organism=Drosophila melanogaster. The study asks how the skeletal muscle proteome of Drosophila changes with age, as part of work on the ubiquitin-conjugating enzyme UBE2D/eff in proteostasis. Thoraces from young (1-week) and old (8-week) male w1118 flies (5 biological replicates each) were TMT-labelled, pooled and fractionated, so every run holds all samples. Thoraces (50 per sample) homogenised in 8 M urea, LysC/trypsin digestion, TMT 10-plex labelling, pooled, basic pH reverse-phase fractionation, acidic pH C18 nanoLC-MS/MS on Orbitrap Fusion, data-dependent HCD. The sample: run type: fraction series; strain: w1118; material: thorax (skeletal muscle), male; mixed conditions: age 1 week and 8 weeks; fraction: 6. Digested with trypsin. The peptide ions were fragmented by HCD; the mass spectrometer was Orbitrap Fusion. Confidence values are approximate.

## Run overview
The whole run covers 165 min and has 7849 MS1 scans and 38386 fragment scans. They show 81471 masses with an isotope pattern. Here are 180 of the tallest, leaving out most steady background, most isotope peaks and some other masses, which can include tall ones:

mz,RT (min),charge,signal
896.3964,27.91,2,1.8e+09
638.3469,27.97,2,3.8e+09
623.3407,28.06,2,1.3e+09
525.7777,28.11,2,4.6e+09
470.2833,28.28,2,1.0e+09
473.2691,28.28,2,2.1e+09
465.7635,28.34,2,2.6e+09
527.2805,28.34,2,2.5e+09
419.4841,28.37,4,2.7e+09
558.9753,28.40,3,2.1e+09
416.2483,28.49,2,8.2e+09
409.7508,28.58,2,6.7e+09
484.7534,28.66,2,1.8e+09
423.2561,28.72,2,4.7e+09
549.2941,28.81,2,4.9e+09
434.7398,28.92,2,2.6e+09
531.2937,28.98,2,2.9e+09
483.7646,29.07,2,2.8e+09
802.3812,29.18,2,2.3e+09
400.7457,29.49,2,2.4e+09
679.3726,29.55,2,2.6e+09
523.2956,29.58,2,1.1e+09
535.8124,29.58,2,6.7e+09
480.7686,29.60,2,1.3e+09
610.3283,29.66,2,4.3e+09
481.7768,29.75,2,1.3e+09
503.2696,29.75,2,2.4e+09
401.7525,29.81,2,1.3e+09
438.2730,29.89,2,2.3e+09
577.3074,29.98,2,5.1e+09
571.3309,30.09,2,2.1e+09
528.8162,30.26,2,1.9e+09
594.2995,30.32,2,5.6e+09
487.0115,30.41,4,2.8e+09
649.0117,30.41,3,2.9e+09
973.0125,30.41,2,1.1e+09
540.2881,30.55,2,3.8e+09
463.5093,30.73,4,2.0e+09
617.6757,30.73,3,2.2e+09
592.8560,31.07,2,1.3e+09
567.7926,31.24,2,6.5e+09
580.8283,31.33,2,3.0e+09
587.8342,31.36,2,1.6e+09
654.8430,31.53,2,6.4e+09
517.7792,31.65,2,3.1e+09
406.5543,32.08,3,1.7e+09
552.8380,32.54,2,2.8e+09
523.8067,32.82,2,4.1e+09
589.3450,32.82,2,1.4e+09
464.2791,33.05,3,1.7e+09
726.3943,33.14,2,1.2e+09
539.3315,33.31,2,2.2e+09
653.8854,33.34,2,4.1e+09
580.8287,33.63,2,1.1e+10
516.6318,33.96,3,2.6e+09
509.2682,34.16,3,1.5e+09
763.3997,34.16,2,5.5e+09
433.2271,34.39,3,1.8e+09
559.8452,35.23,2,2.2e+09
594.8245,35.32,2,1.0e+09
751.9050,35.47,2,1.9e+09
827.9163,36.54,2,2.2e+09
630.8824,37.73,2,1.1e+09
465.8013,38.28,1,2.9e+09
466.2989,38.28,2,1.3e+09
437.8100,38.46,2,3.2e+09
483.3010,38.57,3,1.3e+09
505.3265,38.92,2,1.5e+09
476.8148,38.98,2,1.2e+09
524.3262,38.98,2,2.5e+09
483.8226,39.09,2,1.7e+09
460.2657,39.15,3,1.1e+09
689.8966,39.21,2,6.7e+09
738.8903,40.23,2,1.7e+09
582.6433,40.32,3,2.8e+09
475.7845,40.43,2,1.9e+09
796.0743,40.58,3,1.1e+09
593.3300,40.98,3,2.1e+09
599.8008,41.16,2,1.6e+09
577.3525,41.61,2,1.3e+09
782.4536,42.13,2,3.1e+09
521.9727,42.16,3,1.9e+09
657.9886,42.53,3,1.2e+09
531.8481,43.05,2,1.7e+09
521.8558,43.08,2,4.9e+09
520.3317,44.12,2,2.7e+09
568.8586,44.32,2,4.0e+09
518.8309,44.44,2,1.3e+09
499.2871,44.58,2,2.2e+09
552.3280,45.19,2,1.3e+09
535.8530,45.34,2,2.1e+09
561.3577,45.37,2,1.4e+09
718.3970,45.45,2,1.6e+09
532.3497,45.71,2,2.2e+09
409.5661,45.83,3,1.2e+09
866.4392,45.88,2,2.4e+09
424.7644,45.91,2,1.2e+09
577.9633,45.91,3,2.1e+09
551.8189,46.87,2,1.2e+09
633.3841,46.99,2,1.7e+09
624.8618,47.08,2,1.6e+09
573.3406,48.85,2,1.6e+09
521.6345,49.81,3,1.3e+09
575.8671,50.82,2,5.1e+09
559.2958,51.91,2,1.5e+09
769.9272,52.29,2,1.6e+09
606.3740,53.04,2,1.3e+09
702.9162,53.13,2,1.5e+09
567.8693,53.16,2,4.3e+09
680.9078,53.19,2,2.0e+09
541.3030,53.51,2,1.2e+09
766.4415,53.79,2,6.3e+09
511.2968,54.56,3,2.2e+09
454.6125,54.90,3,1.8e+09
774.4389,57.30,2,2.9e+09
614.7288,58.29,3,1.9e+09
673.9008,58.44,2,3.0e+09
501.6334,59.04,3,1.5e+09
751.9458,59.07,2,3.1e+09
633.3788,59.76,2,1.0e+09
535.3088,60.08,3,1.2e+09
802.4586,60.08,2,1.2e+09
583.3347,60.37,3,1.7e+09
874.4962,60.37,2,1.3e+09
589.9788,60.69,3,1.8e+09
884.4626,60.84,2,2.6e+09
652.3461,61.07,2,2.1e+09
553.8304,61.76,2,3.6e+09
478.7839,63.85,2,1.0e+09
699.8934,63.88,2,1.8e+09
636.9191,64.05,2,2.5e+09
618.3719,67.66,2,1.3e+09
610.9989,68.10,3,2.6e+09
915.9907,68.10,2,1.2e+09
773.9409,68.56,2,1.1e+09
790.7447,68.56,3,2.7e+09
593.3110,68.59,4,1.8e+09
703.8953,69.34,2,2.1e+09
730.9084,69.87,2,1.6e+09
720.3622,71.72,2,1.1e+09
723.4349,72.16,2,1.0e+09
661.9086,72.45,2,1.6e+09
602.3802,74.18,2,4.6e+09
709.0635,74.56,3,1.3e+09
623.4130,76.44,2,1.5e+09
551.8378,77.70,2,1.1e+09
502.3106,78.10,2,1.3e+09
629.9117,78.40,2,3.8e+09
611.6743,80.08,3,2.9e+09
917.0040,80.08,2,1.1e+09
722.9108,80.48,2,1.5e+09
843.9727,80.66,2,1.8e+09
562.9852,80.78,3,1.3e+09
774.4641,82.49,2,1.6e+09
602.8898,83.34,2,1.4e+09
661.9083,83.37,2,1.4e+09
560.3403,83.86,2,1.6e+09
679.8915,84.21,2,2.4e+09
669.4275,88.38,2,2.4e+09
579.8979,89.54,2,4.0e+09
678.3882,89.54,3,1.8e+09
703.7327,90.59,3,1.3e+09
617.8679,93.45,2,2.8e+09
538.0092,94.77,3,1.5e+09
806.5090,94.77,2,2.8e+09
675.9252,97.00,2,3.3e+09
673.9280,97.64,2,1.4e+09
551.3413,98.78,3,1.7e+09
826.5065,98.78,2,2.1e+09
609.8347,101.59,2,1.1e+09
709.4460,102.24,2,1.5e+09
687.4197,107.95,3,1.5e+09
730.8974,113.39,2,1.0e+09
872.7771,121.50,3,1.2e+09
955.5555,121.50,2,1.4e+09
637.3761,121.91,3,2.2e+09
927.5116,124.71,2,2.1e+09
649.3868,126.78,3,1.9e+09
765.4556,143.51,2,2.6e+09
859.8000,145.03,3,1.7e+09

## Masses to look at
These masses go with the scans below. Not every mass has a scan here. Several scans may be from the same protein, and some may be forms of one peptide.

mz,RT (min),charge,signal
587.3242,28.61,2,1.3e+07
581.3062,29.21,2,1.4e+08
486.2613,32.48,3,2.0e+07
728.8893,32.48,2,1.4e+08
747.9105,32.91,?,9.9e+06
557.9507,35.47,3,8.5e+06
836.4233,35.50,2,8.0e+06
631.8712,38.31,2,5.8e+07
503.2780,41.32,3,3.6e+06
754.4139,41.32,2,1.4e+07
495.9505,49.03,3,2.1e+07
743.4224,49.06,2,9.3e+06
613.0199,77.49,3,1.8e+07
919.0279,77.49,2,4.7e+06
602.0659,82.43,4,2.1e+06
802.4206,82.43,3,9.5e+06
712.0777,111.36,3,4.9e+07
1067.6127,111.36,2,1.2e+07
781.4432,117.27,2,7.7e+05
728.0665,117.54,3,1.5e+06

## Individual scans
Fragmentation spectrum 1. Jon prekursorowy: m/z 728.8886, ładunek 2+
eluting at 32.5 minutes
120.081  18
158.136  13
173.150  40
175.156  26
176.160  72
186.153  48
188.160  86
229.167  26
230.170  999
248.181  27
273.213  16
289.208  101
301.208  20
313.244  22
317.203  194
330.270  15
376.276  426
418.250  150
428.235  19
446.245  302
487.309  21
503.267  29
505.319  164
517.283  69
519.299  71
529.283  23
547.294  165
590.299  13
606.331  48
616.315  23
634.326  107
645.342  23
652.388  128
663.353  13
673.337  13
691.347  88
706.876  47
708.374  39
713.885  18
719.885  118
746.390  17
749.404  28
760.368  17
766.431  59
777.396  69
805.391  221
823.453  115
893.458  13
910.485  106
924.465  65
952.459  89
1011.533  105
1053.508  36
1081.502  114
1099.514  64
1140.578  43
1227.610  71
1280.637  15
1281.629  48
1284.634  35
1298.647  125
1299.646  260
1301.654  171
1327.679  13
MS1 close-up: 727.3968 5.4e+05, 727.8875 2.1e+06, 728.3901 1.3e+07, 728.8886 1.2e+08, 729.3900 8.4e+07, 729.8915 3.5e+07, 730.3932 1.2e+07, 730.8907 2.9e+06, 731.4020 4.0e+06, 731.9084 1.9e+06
Rank 1: (tmt)-SETSGNFEK(tmt) - firm
Source protein: Annexin B11 (AnxB11, Q9VXG4)
What each peak is: 120.081 [imm F], 230.170 [intact tag], 289.208 [a1], 317.203 [b1], 376.276 [y1], 418.250 [a2], 428.235 [b2-H2O], 446.245 [b2], 487.309 [y2-H2O], 505.319 [y2], 519.299 [a3], 529.283 [b3-H2O], 547.294 [b3], 606.331 [a4], 616.315 [b4-H2O], 634.326 [b4], 652.388 [y3], 663.353 [a5], 673.337 [b5-H2O], 691.347 [b5], 719.885 [precursor-H2O(2+)], 749.404 [y4-NH3], 766.431 [y4], 777.396 [a6], 805.391 [b6], 823.453 [y5], 893.458 [y6-NH3], 910.485 [y6], 924.465 [a7], 952.459 [b7], 1011.533 [y7], 1053.508 [a8], 1081.502 [b8], 1140.578 [y8]

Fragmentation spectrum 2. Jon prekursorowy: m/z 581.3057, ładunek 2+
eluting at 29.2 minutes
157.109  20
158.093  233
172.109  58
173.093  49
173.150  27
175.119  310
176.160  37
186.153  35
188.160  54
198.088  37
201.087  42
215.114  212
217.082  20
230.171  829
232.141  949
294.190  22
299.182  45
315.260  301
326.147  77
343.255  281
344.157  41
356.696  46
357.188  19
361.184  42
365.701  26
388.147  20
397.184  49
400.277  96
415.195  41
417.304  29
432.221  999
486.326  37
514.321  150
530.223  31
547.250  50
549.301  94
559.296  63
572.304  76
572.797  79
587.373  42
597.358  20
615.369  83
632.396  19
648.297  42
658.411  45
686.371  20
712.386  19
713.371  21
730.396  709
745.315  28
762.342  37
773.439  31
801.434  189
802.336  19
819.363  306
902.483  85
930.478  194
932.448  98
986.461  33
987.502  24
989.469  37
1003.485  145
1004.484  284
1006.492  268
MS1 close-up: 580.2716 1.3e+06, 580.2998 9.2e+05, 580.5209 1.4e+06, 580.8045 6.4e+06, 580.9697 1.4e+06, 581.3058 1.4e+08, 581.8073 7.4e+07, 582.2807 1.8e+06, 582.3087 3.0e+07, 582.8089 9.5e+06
Rank 1: (tmt)-IGNTDAEGR - firm
Source protein: Dipeptidase B, isoform A (Dip-B, Q9VFQ9)
What each peak is: 157.109 [y1-H2O], 158.093 [y1-NH3], 173.093 [int. AE-CO], 175.119 [y1], 201.087 [int. AE], 215.114 [y2-NH3], 217.082 [int. TD], 230.171 [intact tag], 232.141 [y2], 315.260 [a1], 343.255 [b1], 344.157 [y3-NH3], 361.184 [y3], 388.147 [int. GNTD], 400.277 [b2], 415.195 [y4-NH3], 432.221 [y4], 486.326 [a3], 514.321 [b3], 530.223 [y5-NH3], 547.250 [y5], 572.304 [precursor-H2O(2+)], 572.797 [precursor-NH3(2+)], 587.373 [a4], 597.358 [b4-H2O], 615.369 [b4], 648.297 [y6], 712.386 [b5-H2O], 713.371 [b5-NH3], 730.396 [b5], 745.315 [y7-NH3], 762.342 [y7], 773.439 [a6], 801.434 [b6], 802.336 [y8-NH3], 819.363 [y8], 902.483 [a7], 930.478 [b7], 987.502 [b8]

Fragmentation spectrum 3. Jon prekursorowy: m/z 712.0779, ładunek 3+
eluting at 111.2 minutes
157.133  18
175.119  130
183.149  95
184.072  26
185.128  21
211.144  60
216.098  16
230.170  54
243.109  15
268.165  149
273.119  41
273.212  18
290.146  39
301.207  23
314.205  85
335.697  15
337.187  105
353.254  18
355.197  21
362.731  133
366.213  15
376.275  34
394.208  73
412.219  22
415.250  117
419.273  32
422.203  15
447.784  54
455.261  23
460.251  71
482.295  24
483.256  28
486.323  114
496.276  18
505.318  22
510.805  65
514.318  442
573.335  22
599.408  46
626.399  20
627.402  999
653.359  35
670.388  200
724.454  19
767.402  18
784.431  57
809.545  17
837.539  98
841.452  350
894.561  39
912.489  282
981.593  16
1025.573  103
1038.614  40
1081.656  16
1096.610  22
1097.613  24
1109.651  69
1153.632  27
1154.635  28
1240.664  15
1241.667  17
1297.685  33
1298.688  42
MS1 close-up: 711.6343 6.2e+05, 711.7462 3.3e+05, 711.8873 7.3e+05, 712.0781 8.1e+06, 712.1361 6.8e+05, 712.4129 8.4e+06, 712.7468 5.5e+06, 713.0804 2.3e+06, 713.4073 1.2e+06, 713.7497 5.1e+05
Rank 1: (tmt)-ANVLPLGSGALAGNPLGIDR - firm
Source protein: SD07650p (Argl, Q960C6)
What each peak is: 157.133 [int. AL-CO], 175.119 [y1], 183.149 [int. LP-CO], 185.128 [int. AL], 211.144 [int. LP], 216.098 [int. SGA], 230.170 [intact tag], 243.109 [int. AGN], 268.165 [int. PLG], 273.119 [y2-NH3], 273.212 [a1], 290.146 [y2], 301.207 [b1], 335.697 [y6(2+)], 355.197 [int. PLGS], 412.219 [int. PLGSG], 415.250 [b2], 460.251 [y4], 483.256 [int. PLGSGA], 486.323 [a3], 496.276 [int. PLGID], 514.318 [b3], 573.335 [y5], 599.408 [a4], 627.402 [b4], 653.359 [y6-NH3], 670.388 [y6], 724.454 [b5], 767.402 [y7-NH3], 784.431 [y7], 809.545 [a6], 837.539 [b6], 841.452 [y8], 894.561 [b7], 912.489 [y9], 981.593 [b8], 1025.573 [y10], 1038.614 [b9], 1081.656 [a10], 1096.610 [y11], 1097.613 [y11 iso1], 1109.651 [b10], 1153.632 [y12], 1154.635 [y12 iso1], 1240.664 [y13], 1241.667 [y13 iso1], 1297.685 [y14], 1298.688 [y14 iso1]

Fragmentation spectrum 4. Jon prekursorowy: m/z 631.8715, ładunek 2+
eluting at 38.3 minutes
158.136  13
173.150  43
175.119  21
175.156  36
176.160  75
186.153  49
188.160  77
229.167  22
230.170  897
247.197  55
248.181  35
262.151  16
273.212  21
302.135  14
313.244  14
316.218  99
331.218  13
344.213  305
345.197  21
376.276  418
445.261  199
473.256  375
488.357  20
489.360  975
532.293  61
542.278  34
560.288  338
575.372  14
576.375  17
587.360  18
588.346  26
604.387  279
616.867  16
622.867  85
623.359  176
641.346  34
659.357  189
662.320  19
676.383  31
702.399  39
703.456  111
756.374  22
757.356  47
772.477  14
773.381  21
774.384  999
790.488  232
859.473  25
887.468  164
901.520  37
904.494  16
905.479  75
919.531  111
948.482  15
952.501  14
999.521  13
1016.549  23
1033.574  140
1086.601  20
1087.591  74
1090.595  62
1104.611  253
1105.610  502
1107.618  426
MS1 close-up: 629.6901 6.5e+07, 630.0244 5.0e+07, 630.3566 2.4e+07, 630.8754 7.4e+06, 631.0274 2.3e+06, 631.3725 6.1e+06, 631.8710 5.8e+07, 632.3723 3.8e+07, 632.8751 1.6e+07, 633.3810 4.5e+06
Rank 1: (tmt)-NESVDLK(tmt) - firm
Source protein: GH04176p (Sip1, Q7K5M6)
What each peak is: 230.170 [intact tag], 302.135 [int. SVD], 316.218 [a1], 344.213 [b1], 376.276 [y1], 445.261 [a2], 473.256 [b2], 489.360 [y2], 532.293 [a3], 542.278 [b3-H2O], 560.288 [b3], 587.360 [y3-NH3], 604.387 [y3], 622.867 [precursor-H2O(2+)], 623.359 [precursor-NH3(2+)], 641.346 [b4-H2O], 659.357 [b4], 703.456 [y4], 756.374 [b5-H2O], 757.356 [b5-NH3], 772.477 [y5-H2O], 774.384 [b5], 790.488 [y5], 859.473 [a6], 887.468 [b6], 901.520 [y6-H2O], 919.531 [y6]

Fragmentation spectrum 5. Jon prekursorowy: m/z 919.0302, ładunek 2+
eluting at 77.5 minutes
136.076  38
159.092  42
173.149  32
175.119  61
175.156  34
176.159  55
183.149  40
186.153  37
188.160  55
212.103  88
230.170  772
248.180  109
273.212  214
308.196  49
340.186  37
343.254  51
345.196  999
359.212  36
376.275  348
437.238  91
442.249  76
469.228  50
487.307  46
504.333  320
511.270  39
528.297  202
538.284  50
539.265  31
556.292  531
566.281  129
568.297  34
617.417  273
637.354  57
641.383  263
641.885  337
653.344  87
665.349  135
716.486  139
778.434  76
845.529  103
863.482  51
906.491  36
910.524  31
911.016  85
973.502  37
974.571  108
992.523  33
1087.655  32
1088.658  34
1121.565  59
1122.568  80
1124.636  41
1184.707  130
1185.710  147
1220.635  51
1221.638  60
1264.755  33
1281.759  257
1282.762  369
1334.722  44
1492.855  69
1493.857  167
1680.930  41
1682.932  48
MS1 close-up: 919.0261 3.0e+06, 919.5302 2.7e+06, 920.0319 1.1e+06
Rank 1: (tmt)-DPNPPIEEVIQK(tmt) - firm
Source protein: Importin subunit alpha (Kap-alpha1, O76521)
What each peak is: 212.103 [int. PN], 230.170 [intact tag], 308.196 [int. PPI], 340.186 [int. PIE], 345.196 [b1], 376.275 [y1], 437.238 [int. PPIE], 442.249 [b2], 469.228 [int. PIEE], 487.307 [y2-NH3], 504.333 [y2], 528.297 [a3], 538.284 [b3-H2O], 539.265 [b3-NH3], 556.292 [b3], 566.281 [int. PPIEE], 568.297 [int. PIEEV], 617.417 [y3], 641.383 [y9(2+)], 641.885 [y9(2+) iso1], 653.344 [b4], 665.349 [int. PPIEEV], 716.486 [y4], 845.529 [y5], 863.482 [b6], 974.571 [y6], 992.523 [b7], 1087.655 [y7], 1088.658 [y7 iso1], 1121.565 [b8], 1122.568 [b8 iso1], 1184.707 [y8], 1185.710 [y8 iso1], 1220.635 [b9], 1221.638 [b9 iso1], 1281.759 [y9], 1282.762 [y9 iso1], 1492.855 [y11]

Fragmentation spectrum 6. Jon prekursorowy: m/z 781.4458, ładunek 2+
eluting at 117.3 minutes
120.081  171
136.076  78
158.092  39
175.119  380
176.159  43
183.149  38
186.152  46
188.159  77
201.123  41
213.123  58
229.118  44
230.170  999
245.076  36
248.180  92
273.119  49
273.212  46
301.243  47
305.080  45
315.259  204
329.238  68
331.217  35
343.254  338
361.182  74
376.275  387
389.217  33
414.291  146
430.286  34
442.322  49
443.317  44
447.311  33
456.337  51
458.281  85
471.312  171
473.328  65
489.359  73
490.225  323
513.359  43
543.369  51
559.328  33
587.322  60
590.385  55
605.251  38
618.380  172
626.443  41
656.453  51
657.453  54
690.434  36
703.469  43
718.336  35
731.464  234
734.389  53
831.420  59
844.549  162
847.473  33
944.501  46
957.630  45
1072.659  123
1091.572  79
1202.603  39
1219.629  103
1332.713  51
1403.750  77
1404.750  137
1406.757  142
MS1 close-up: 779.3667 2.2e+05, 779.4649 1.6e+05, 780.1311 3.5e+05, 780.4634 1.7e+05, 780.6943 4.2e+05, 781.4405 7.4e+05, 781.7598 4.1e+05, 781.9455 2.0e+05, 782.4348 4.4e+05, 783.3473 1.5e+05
Rank 1: (tmt)-LQFLILDEADR - firm
Source protein: Probable ATP-dependent RNA helicase CG8611 (CG8611, Q86B47)
What each peak is: 120.081 [imm F], 158.092 [y1-NH3], 175.119 [y1], 201.123 [int. LD-CO], 229.118 [int. LD], 230.170 [intact tag], 245.076 [int. DE], 273.119 [y2-NH3], 315.259 [a1], 343.254 [b1], 361.182 [y3], 389.217 [int. QFL], 443.317 [a2], 471.312 [b2], 490.225 [y4], 590.385 [a3], 605.251 [y5], 618.380 [b3], 703.469 [a4], 718.336 [y6], 731.464 [b4], 831.420 [y7], 844.549 [b5], 944.501 [y8], 957.630 [b6], 1072.659 [b7], 1091.572 [y9], 1202.603 [y10-NH3], 1219.629 [y10]

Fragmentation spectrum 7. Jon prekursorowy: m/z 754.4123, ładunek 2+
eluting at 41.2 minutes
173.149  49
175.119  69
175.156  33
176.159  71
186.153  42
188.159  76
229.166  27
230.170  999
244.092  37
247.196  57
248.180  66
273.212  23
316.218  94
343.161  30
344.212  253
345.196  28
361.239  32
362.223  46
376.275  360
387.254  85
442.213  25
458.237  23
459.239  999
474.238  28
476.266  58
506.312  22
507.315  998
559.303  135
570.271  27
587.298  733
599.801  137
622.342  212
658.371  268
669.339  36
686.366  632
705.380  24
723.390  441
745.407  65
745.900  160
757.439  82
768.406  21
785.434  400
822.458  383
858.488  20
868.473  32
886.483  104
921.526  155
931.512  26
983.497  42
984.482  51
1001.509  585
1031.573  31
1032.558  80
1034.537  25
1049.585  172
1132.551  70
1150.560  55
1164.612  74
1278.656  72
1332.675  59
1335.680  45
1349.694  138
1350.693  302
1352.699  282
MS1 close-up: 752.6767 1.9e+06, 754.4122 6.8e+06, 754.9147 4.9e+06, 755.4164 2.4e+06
Rank 1: (tmt)-NDQVVTDMK(tmt) - firm
Source protein: SD07650p (Argl, Q960C6)
What each peak is: 230.170 [intact tag], 244.092 [int. DQ], 316.218 [a1], 343.161 [int. DQV], 344.212 [b1], 376.275 [y1], 442.213 [b2-NH3], 459.239 [b2], 507.315 [y2], 559.303 [a3], 570.271 [b3-NH3], 587.298 [b3], 622.342 [y3], 658.371 [a4], 669.339 [b4-NH3], 686.366 [b4], 705.380 [y4-H2O], 723.390 [y4], 745.407 [precursor-H2O(2+)], 745.900 [precursor-NH3(2+)], 757.439 [a5], 768.406 [b5-NH3], 785.434 [b5], 822.458 [y5], 858.488 [a6], 868.473 [b6-H2O], 886.483 [b6], 921.526 [y6], 983.497 [b7-H2O], 984.482 [b7-NH3], 1001.509 [b7], 1031.573 [y7-H2O], 1032.558 [y7-NH3], 1049.585 [y7], 1132.551 [b8], 1164.612 [y8]

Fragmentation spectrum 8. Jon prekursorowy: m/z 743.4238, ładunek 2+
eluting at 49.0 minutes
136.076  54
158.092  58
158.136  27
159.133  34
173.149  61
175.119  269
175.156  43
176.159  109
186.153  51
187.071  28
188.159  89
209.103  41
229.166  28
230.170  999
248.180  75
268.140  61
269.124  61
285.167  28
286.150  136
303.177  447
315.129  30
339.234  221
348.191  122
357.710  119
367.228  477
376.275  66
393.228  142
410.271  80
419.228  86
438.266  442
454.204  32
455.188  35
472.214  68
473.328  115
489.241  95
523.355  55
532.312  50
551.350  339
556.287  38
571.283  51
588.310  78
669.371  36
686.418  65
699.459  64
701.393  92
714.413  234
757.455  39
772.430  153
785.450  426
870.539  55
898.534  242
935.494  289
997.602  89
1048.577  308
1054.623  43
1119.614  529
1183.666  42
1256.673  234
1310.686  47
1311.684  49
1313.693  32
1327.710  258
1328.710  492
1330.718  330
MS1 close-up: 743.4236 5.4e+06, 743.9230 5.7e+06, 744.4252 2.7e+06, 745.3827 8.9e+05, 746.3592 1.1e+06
Rank 1: (tmt)-HALYALVGEQR - firm
Source protein: Annexin B11 (AnxB11, Q9VXG4)
What each peak is: 136.076 [imm Y], 158.092 [y1-NH3], 175.119 [y1], 187.071 [int. GE], 230.170 [intact tag], 285.167 [y2-H2O], 286.150 [y2-NH3], 303.177 [y2], 315.129 [int. GEQ], 339.234 [a1], 348.191 [int. ALY], 367.228 [b1], 393.228 [b5(2+)], 410.271 [a2], 419.228 [int. ALYA], 438.266 [b2], 472.214 [y4-NH3], 489.241 [y4], 523.355 [a3], 551.350 [b3], 571.283 [y5-NH3], 588.310 [y5], 686.418 [a4], 701.393 [y6], 714.413 [b4], 757.455 [a5], 772.430 [y7], 785.450 [b5], 870.539 [a6], 898.534 [b6], 935.494 [y8], 997.602 [b7], 1048.577 [y9], 1054.623 [b8], 1119.614 [y10], 1183.666 [b9]

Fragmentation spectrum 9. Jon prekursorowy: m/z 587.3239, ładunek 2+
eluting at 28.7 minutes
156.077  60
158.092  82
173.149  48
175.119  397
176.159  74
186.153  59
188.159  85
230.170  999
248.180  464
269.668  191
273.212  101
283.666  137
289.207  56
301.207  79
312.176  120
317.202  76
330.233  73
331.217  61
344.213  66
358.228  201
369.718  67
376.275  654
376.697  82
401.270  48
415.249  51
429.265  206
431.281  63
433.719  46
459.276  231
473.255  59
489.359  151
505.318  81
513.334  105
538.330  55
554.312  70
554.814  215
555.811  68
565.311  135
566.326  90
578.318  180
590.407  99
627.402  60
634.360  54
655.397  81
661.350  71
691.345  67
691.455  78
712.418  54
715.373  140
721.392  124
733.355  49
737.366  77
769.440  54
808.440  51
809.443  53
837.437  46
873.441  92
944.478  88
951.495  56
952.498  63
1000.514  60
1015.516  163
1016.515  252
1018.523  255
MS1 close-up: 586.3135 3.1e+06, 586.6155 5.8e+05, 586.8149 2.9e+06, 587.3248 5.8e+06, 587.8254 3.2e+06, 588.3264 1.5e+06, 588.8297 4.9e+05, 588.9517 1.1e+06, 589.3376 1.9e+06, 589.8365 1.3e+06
Rank 1: (tmt)-AGTPVGGTER - firm
Source protein: FI23914p1 (HIPP1, Q9VPB0)
What each peak is: 158.092 [y1-NH3], 175.119 [y1], 230.170 [intact tag], 273.212 [a1], 301.207 [b1], 330.233 [a2], 358.228 [b2], 431.281 [a3], 459.276 [b3], 578.318 [precursor-H2O(2+)], 627.402 [a5], 655.397 [b5], 712.418 [b6], 715.373 [y7], 769.440 [b7], 873.441 [y9]

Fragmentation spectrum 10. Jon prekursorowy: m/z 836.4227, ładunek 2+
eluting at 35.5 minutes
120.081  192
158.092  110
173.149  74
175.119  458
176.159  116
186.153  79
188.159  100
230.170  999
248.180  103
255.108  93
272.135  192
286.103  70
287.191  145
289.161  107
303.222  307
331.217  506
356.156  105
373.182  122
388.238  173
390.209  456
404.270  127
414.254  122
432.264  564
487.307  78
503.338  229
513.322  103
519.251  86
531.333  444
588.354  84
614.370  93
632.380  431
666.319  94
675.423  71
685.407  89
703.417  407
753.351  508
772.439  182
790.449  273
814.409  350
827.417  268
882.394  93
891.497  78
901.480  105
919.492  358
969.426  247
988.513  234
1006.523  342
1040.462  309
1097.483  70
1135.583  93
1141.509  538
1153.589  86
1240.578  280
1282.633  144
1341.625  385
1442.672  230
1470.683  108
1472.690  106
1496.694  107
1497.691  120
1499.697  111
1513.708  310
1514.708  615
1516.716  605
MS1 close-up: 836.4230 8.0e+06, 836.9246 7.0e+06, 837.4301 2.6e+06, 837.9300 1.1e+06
Rank 1: (tmt)-TTVTASESFETNR - firm
Source protein: Diphosphomevalonate decarboxylase (Mvd, Q9VXQ3)
What each peak is: 120.081 [imm F], 158.092 [y1-NH3], 175.119 [y1], 230.170 [intact tag], 272.135 [y2-NH3], 289.161 [y2], 303.222 [a1], 331.217 [b1], 373.182 [y3-NH3], 390.209 [y3], 404.270 [a2], 414.254 [b2-H2O], 432.264 [b2], 503.338 [a3], 513.322 [b3-H2O], 519.251 [y4], 531.333 [b3], 614.370 [b4-H2O], 632.380 [b4], 666.319 [y5], 675.423 [a5], 685.407 [b5-H2O], 703.417 [b5], 753.351 [y6], 772.439 [b6-H2O], 790.449 [b6], 827.417 [precursor-H2O(2+)], 882.394 [y7], 891.497 [a7], 901.480 [b7-H2O], 919.492 [b7], 969.426 [y8], 988.513 [b8-H2O], 1006.523 [b8], 1040.462 [y9], 1135.583 [b9-H2O], 1141.509 [y10], 1153.589 [b9], 1240.578 [y11], 1282.633 [b10], 1341.625 [y12]

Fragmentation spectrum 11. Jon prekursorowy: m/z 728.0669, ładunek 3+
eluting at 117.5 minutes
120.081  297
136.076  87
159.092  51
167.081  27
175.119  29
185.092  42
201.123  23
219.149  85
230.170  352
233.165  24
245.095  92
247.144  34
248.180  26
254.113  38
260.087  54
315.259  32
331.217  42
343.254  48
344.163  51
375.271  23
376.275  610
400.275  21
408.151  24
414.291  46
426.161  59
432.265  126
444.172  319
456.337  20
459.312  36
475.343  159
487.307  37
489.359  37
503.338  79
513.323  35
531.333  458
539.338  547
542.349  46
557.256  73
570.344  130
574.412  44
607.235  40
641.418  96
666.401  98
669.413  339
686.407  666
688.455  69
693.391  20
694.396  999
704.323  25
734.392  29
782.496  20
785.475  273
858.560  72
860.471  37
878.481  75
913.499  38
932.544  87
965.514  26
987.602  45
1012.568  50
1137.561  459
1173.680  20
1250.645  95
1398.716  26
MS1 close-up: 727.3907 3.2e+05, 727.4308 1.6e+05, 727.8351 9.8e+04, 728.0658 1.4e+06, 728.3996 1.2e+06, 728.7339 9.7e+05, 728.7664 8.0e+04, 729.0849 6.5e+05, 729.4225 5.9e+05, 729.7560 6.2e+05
Rank 1: (tmt)-TTVYPSSGDLFVFYK(tmt) - firm
Source protein: Vacuolar protein sorting-associated protein 53 homolog (Vps53, Q9VQY8)
What each peak is: 120.081 [imm F], 136.076 [imm Y], 167.081 [int. PS-H2O], 185.092 [int. PS], 201.123 [int. TV], 219.149 [int. FV-CO], 230.170 [intact tag], 247.144 [int. FV], 260.087 [int. SGD], 331.217 [b1], 376.275 [y1], 432.265 [b2], 444.172 [int. PSSGD], 503.338 [a3], 513.323 [b3-H2O], 531.333 [b3], 539.338 [y2], 557.256 [int. PSSGDL], 666.401 [a4], 686.407 [y3], 694.396 [b4], 785.475 [y4], 860.471 [b6-H2O], 878.481 [b6], 932.544 [y5], 965.514 [b7], 1137.561 [b9], 1250.645 [b10]

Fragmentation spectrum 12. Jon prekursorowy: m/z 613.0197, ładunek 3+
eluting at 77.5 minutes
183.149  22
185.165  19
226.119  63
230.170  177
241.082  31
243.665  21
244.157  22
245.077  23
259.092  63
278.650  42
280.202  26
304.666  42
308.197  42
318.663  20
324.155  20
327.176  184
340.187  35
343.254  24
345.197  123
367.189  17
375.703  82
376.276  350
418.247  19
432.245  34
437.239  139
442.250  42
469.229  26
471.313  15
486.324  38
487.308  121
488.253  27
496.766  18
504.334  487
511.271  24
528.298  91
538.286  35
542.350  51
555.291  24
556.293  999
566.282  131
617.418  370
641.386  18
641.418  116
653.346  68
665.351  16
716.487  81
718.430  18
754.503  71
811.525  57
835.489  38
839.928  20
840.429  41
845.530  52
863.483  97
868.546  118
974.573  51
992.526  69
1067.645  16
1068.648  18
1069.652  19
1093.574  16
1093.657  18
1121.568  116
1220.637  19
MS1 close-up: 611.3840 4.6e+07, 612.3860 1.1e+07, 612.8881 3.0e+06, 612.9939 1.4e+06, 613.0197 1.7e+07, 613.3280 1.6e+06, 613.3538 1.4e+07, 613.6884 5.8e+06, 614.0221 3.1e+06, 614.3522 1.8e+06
Same neutral mass as scan 5, at another charge and at about the same time. Shared peaks include that scan's b9, y1, y2, y3, y4, y5, y6 and y9(2+).
Rank 1: (tmt)-DPNPPIEEVIQK(tmt) - firm
Source protein: Importin subunit alpha (Kap-alpha1, O76521)
What each peak is: 230.170 [intact tag], 241.082 [int. EE-H2O], 244.157 [y2-NH3(2+)], 259.092 [int. EE], 308.197 [int. PPI], 340.187 [int. PIE], 345.197 [b1], 376.276 [y1], 437.239 [int. PPIE], 442.250 [b2], 469.229 [int. PIEE], 486.324 [y2-H2O], 487.308 [y2-NH3], 504.334 [y2], 528.298 [a3], 538.286 [b3-H2O], 556.293 [b3], 566.282 [int. PPIEE], 617.418 [y3], 641.386 [y9(2+)], 653.346 [b4], 665.351 [int. PPIEEV], 716.487 [y4], 835.489 [a6], 845.530 [y5], 863.483 [b6], 974.573 [y6], 992.526 [b7], 1069.652 [y7-H2O], 1093.574 [a8], 1121.568 [b8], 1220.637 [b9]

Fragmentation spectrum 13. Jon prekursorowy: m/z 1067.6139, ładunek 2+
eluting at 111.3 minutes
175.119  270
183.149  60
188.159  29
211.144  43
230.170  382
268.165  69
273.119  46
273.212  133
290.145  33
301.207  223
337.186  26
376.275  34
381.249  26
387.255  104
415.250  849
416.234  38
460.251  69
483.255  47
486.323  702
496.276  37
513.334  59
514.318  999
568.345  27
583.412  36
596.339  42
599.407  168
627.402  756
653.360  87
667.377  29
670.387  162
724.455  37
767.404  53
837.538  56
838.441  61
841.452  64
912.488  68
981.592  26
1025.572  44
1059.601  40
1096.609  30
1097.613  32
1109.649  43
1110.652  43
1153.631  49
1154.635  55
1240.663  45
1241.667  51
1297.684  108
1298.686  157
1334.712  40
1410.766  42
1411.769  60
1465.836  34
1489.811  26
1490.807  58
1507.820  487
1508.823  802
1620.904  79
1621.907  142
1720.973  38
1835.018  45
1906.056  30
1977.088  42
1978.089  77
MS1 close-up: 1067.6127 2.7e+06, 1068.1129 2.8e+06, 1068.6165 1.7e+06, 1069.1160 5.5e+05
Same neutral mass as scan 3, in a different charge state and at about the same time. The peaks in common include that scan's y6, y8, y9, y10, y11, y12, y13 and y14.
Rank 1: (tmt)-ANVLPLGSGALAGNPLGIDR - firm
Source protein: SD07650p (Argl, Q960C6)
What each peak is: 175.119 [y1], 183.149 [int. LP-CO], 211.144 [int. LP], 230.170 [intact tag], 268.165 [int. PLG], 273.119 [y2-NH3], 273.212 [a1], 290.145 [y2], 301.207 [b1], 381.249 [int. LPLG], 387.255 [a2], 415.250 [b2], 460.251 [y4], 483.255 [int. PLGSGA], 486.323 [a3], 496.276 [int. PLGID], 514.318 [b3], 599.407 [a4], 627.402 [b4], 653.360 [y6-NH3], 670.387 [y6], 724.455 [b5], 767.404 [y7-NH3], 837.538 [b6], 841.452 [y8], 912.488 [y9], 981.592 [b8], 1025.572 [y10], 1096.609 [y11], 1097.613 [y11 iso1], 1109.649 [b10], 1110.652 [b10 iso1], 1153.631 [y12], 1154.635 [y12 iso1], 1240.663 [y13], 1241.667 [y13 iso1], 1297.684 [y14], 1298.686 [y14 iso1], 1410.766 [y15], 1411.769 [y15 iso1], 1489.811 [y16-H2O], 1490.807 [y16-NH3], 1507.820 [y16], 1508.823 [y16 iso1], 1620.904 [y17], 1621.907 [y17 iso1]

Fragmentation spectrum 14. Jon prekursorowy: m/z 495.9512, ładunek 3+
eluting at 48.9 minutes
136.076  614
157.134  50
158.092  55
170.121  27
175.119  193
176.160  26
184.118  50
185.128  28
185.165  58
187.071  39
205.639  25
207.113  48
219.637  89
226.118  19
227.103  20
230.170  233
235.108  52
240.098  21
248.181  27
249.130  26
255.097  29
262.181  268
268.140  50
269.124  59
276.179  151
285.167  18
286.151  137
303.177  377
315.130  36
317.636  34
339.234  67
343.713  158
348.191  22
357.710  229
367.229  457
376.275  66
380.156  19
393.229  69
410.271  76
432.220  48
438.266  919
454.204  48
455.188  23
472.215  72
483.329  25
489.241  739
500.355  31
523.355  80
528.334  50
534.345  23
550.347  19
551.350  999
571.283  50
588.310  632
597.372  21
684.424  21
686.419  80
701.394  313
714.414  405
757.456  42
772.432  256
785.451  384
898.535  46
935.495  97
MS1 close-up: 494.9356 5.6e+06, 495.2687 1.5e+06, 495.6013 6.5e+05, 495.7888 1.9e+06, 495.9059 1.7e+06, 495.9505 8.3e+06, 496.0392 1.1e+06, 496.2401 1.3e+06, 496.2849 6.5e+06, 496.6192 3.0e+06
Same neutral mass as scan 8, at another charge and at about the same time. Shared peaks include scan 8's b6, y1, y2, y4, y5, y6, y7 and y8.
Rank 1: (tmt)-HALYALVGEQR - firm
Source protein: Annexin B11 (AnxB11, Q9VXG4)
What each peak is: 136.076 [imm Y], 157.134 [int. AL-CO], 158.092 [y1-NH3], 175.119 [y1], 184.118 [b1(2+)], 185.128 [int. AL], 187.071 [int. GE], 207.113 [int. YA-CO], 219.637 [b2(2+)], 230.170 [intact tag], 235.108 [int. YA], 276.179 [b3(2+)], 285.167 [y2-H2O], 286.151 [y2-NH3], 303.177 [y2], 315.130 [int. GEQ], 339.234 [a1], 348.191 [int. ALY], 357.710 [b4(2+)], 367.229 [b1], 393.229 [b5(2+)], 410.271 [a2], 432.220 [y3], 438.266 [b2], 472.215 [y4-NH3], 489.241 [y4], 523.355 [a3], 551.350 [b3], 571.283 [y5-NH3], 588.310 [y5], 686.419 [a4], 701.394 [y6], 714.414 [b4], 757.456 [a5], 772.432 [y7], 785.451 [b5], 898.535 [b6], 935.495 [y8]

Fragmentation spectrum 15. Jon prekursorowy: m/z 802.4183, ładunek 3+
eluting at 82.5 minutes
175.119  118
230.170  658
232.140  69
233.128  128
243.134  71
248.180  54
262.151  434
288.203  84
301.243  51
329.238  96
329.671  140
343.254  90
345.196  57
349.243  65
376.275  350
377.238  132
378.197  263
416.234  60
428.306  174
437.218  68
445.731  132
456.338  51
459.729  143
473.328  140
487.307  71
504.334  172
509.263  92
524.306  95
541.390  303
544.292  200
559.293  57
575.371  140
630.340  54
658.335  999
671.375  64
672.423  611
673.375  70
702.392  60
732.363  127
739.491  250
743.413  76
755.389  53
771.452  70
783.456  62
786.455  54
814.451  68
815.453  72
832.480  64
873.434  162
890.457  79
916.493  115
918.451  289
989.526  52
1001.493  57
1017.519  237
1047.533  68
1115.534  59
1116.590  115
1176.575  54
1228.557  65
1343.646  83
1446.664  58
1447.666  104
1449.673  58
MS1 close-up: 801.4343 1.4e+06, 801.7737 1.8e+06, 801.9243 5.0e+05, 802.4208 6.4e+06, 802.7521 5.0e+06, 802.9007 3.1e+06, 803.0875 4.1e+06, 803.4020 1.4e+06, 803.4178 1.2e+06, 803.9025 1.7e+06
Rank 1: (tmt)-DAQNPYVVIEMDEPAQK(tmt) - firm
Source protein: Uncharacterized protein, isoform T (10737, B7YZL3)
What each peak is: 230.170 [intact tag], 345.196 [b1], 376.275 [y1], 416.234 [b2], 487.307 [y2-NH3], 504.334 [y2], 544.292 [b3], 575.371 [y3], 630.340 [a4], 658.335 [b4], 672.423 [y4], 755.389 [b5], 783.456 [y5-H2O], 890.457 [a6], 916.493 [y6], 918.451 [b6], 989.526 [a7], 1017.519 [b7], 1047.533 [y7], 1116.590 [b8], 1176.575 [y8]
Probable co-eluting peptide: (tmt)-FFFSDQNIDSR (2+), giving 175.119 [y1], 262.151 [y2], 524.306 [b2], 671.375 [b3], 732.363 [y6], 873.434 [b5], 1001.493 [b6], 1115.534 [b7], 1228.557 [y10], 1343.646 [b9]

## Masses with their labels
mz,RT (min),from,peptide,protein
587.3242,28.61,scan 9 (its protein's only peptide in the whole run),(tmt)-AGTPVGGTER,HIPP1 (rests on one peptide)
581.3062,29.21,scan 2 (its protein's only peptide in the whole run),(tmt)-IGNTDAEGR,Dip-B (rests on one peptide)
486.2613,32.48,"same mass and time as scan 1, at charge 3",(tmt)-SETSGNFEK(tmt),AnxB11
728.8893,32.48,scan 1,(tmt)-SETSGNFEK(tmt),AnxB11
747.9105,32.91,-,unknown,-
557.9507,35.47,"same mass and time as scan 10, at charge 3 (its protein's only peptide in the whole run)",(tmt)-TTVTASESFETNR,Mvd (rests on one peptide)
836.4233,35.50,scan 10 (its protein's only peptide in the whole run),(tmt)-TTVTASESFETNR,Mvd (rests on one peptide)
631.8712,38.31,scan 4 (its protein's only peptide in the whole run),(tmt)-NESVDLK(tmt),Sip1 (rests on one peptide)
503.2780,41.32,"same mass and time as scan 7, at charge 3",(tmt)-NDQVVTDMK(tmt),Argl
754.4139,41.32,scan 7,(tmt)-NDQVVTDMK(tmt),Argl
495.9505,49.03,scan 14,(tmt)-HALYALVGEQR,AnxB11
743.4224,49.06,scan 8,(tmt)-HALYALVGEQR,AnxB11
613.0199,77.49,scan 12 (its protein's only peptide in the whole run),(tmt)-DPNPPIEEVIQK(tmt),Kap-alpha1 (rests on one peptide)
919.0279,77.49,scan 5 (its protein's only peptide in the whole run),(tmt)-DPNPPIEEVIQK(tmt),Kap-alpha1 (rests on one peptide)
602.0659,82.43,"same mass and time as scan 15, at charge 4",(tmt)-DAQNPYVVIEMDEPAQK(tmt),"Uncharacterized protein, isoform T (B7YZL3)"
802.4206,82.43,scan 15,(tmt)-DAQNPYVVIEMDEPAQK(tmt),"Uncharacterized protein, isoform T (B7YZL3)"
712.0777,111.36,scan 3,(tmt)-ANVLPLGSGALAGNPLGIDR,Argl
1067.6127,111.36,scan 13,(tmt)-ANVLPLGSGALAGNPLGIDR,Argl
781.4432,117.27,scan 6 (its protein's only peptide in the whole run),(tmt)-LQFLILDEADR,CG8611 (rests on one peptide)
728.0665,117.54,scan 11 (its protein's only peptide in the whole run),(tmt)-TTVYPSSGDLFVFYK(tmt),Vps53 (rests on one peptide)

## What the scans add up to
- Scans 1, 8 and 14: 2 peptides of Annexin B11 (AnxB11, Q9VXG4). These scans cover residues 260-268 and 499-509 of its 511 residues.
- Scans 3, 7 and 13: 2 peptides of SD07650p (Argl, Q960C6). These scans cover residues 151-159 and 231-250 of its 503 residues.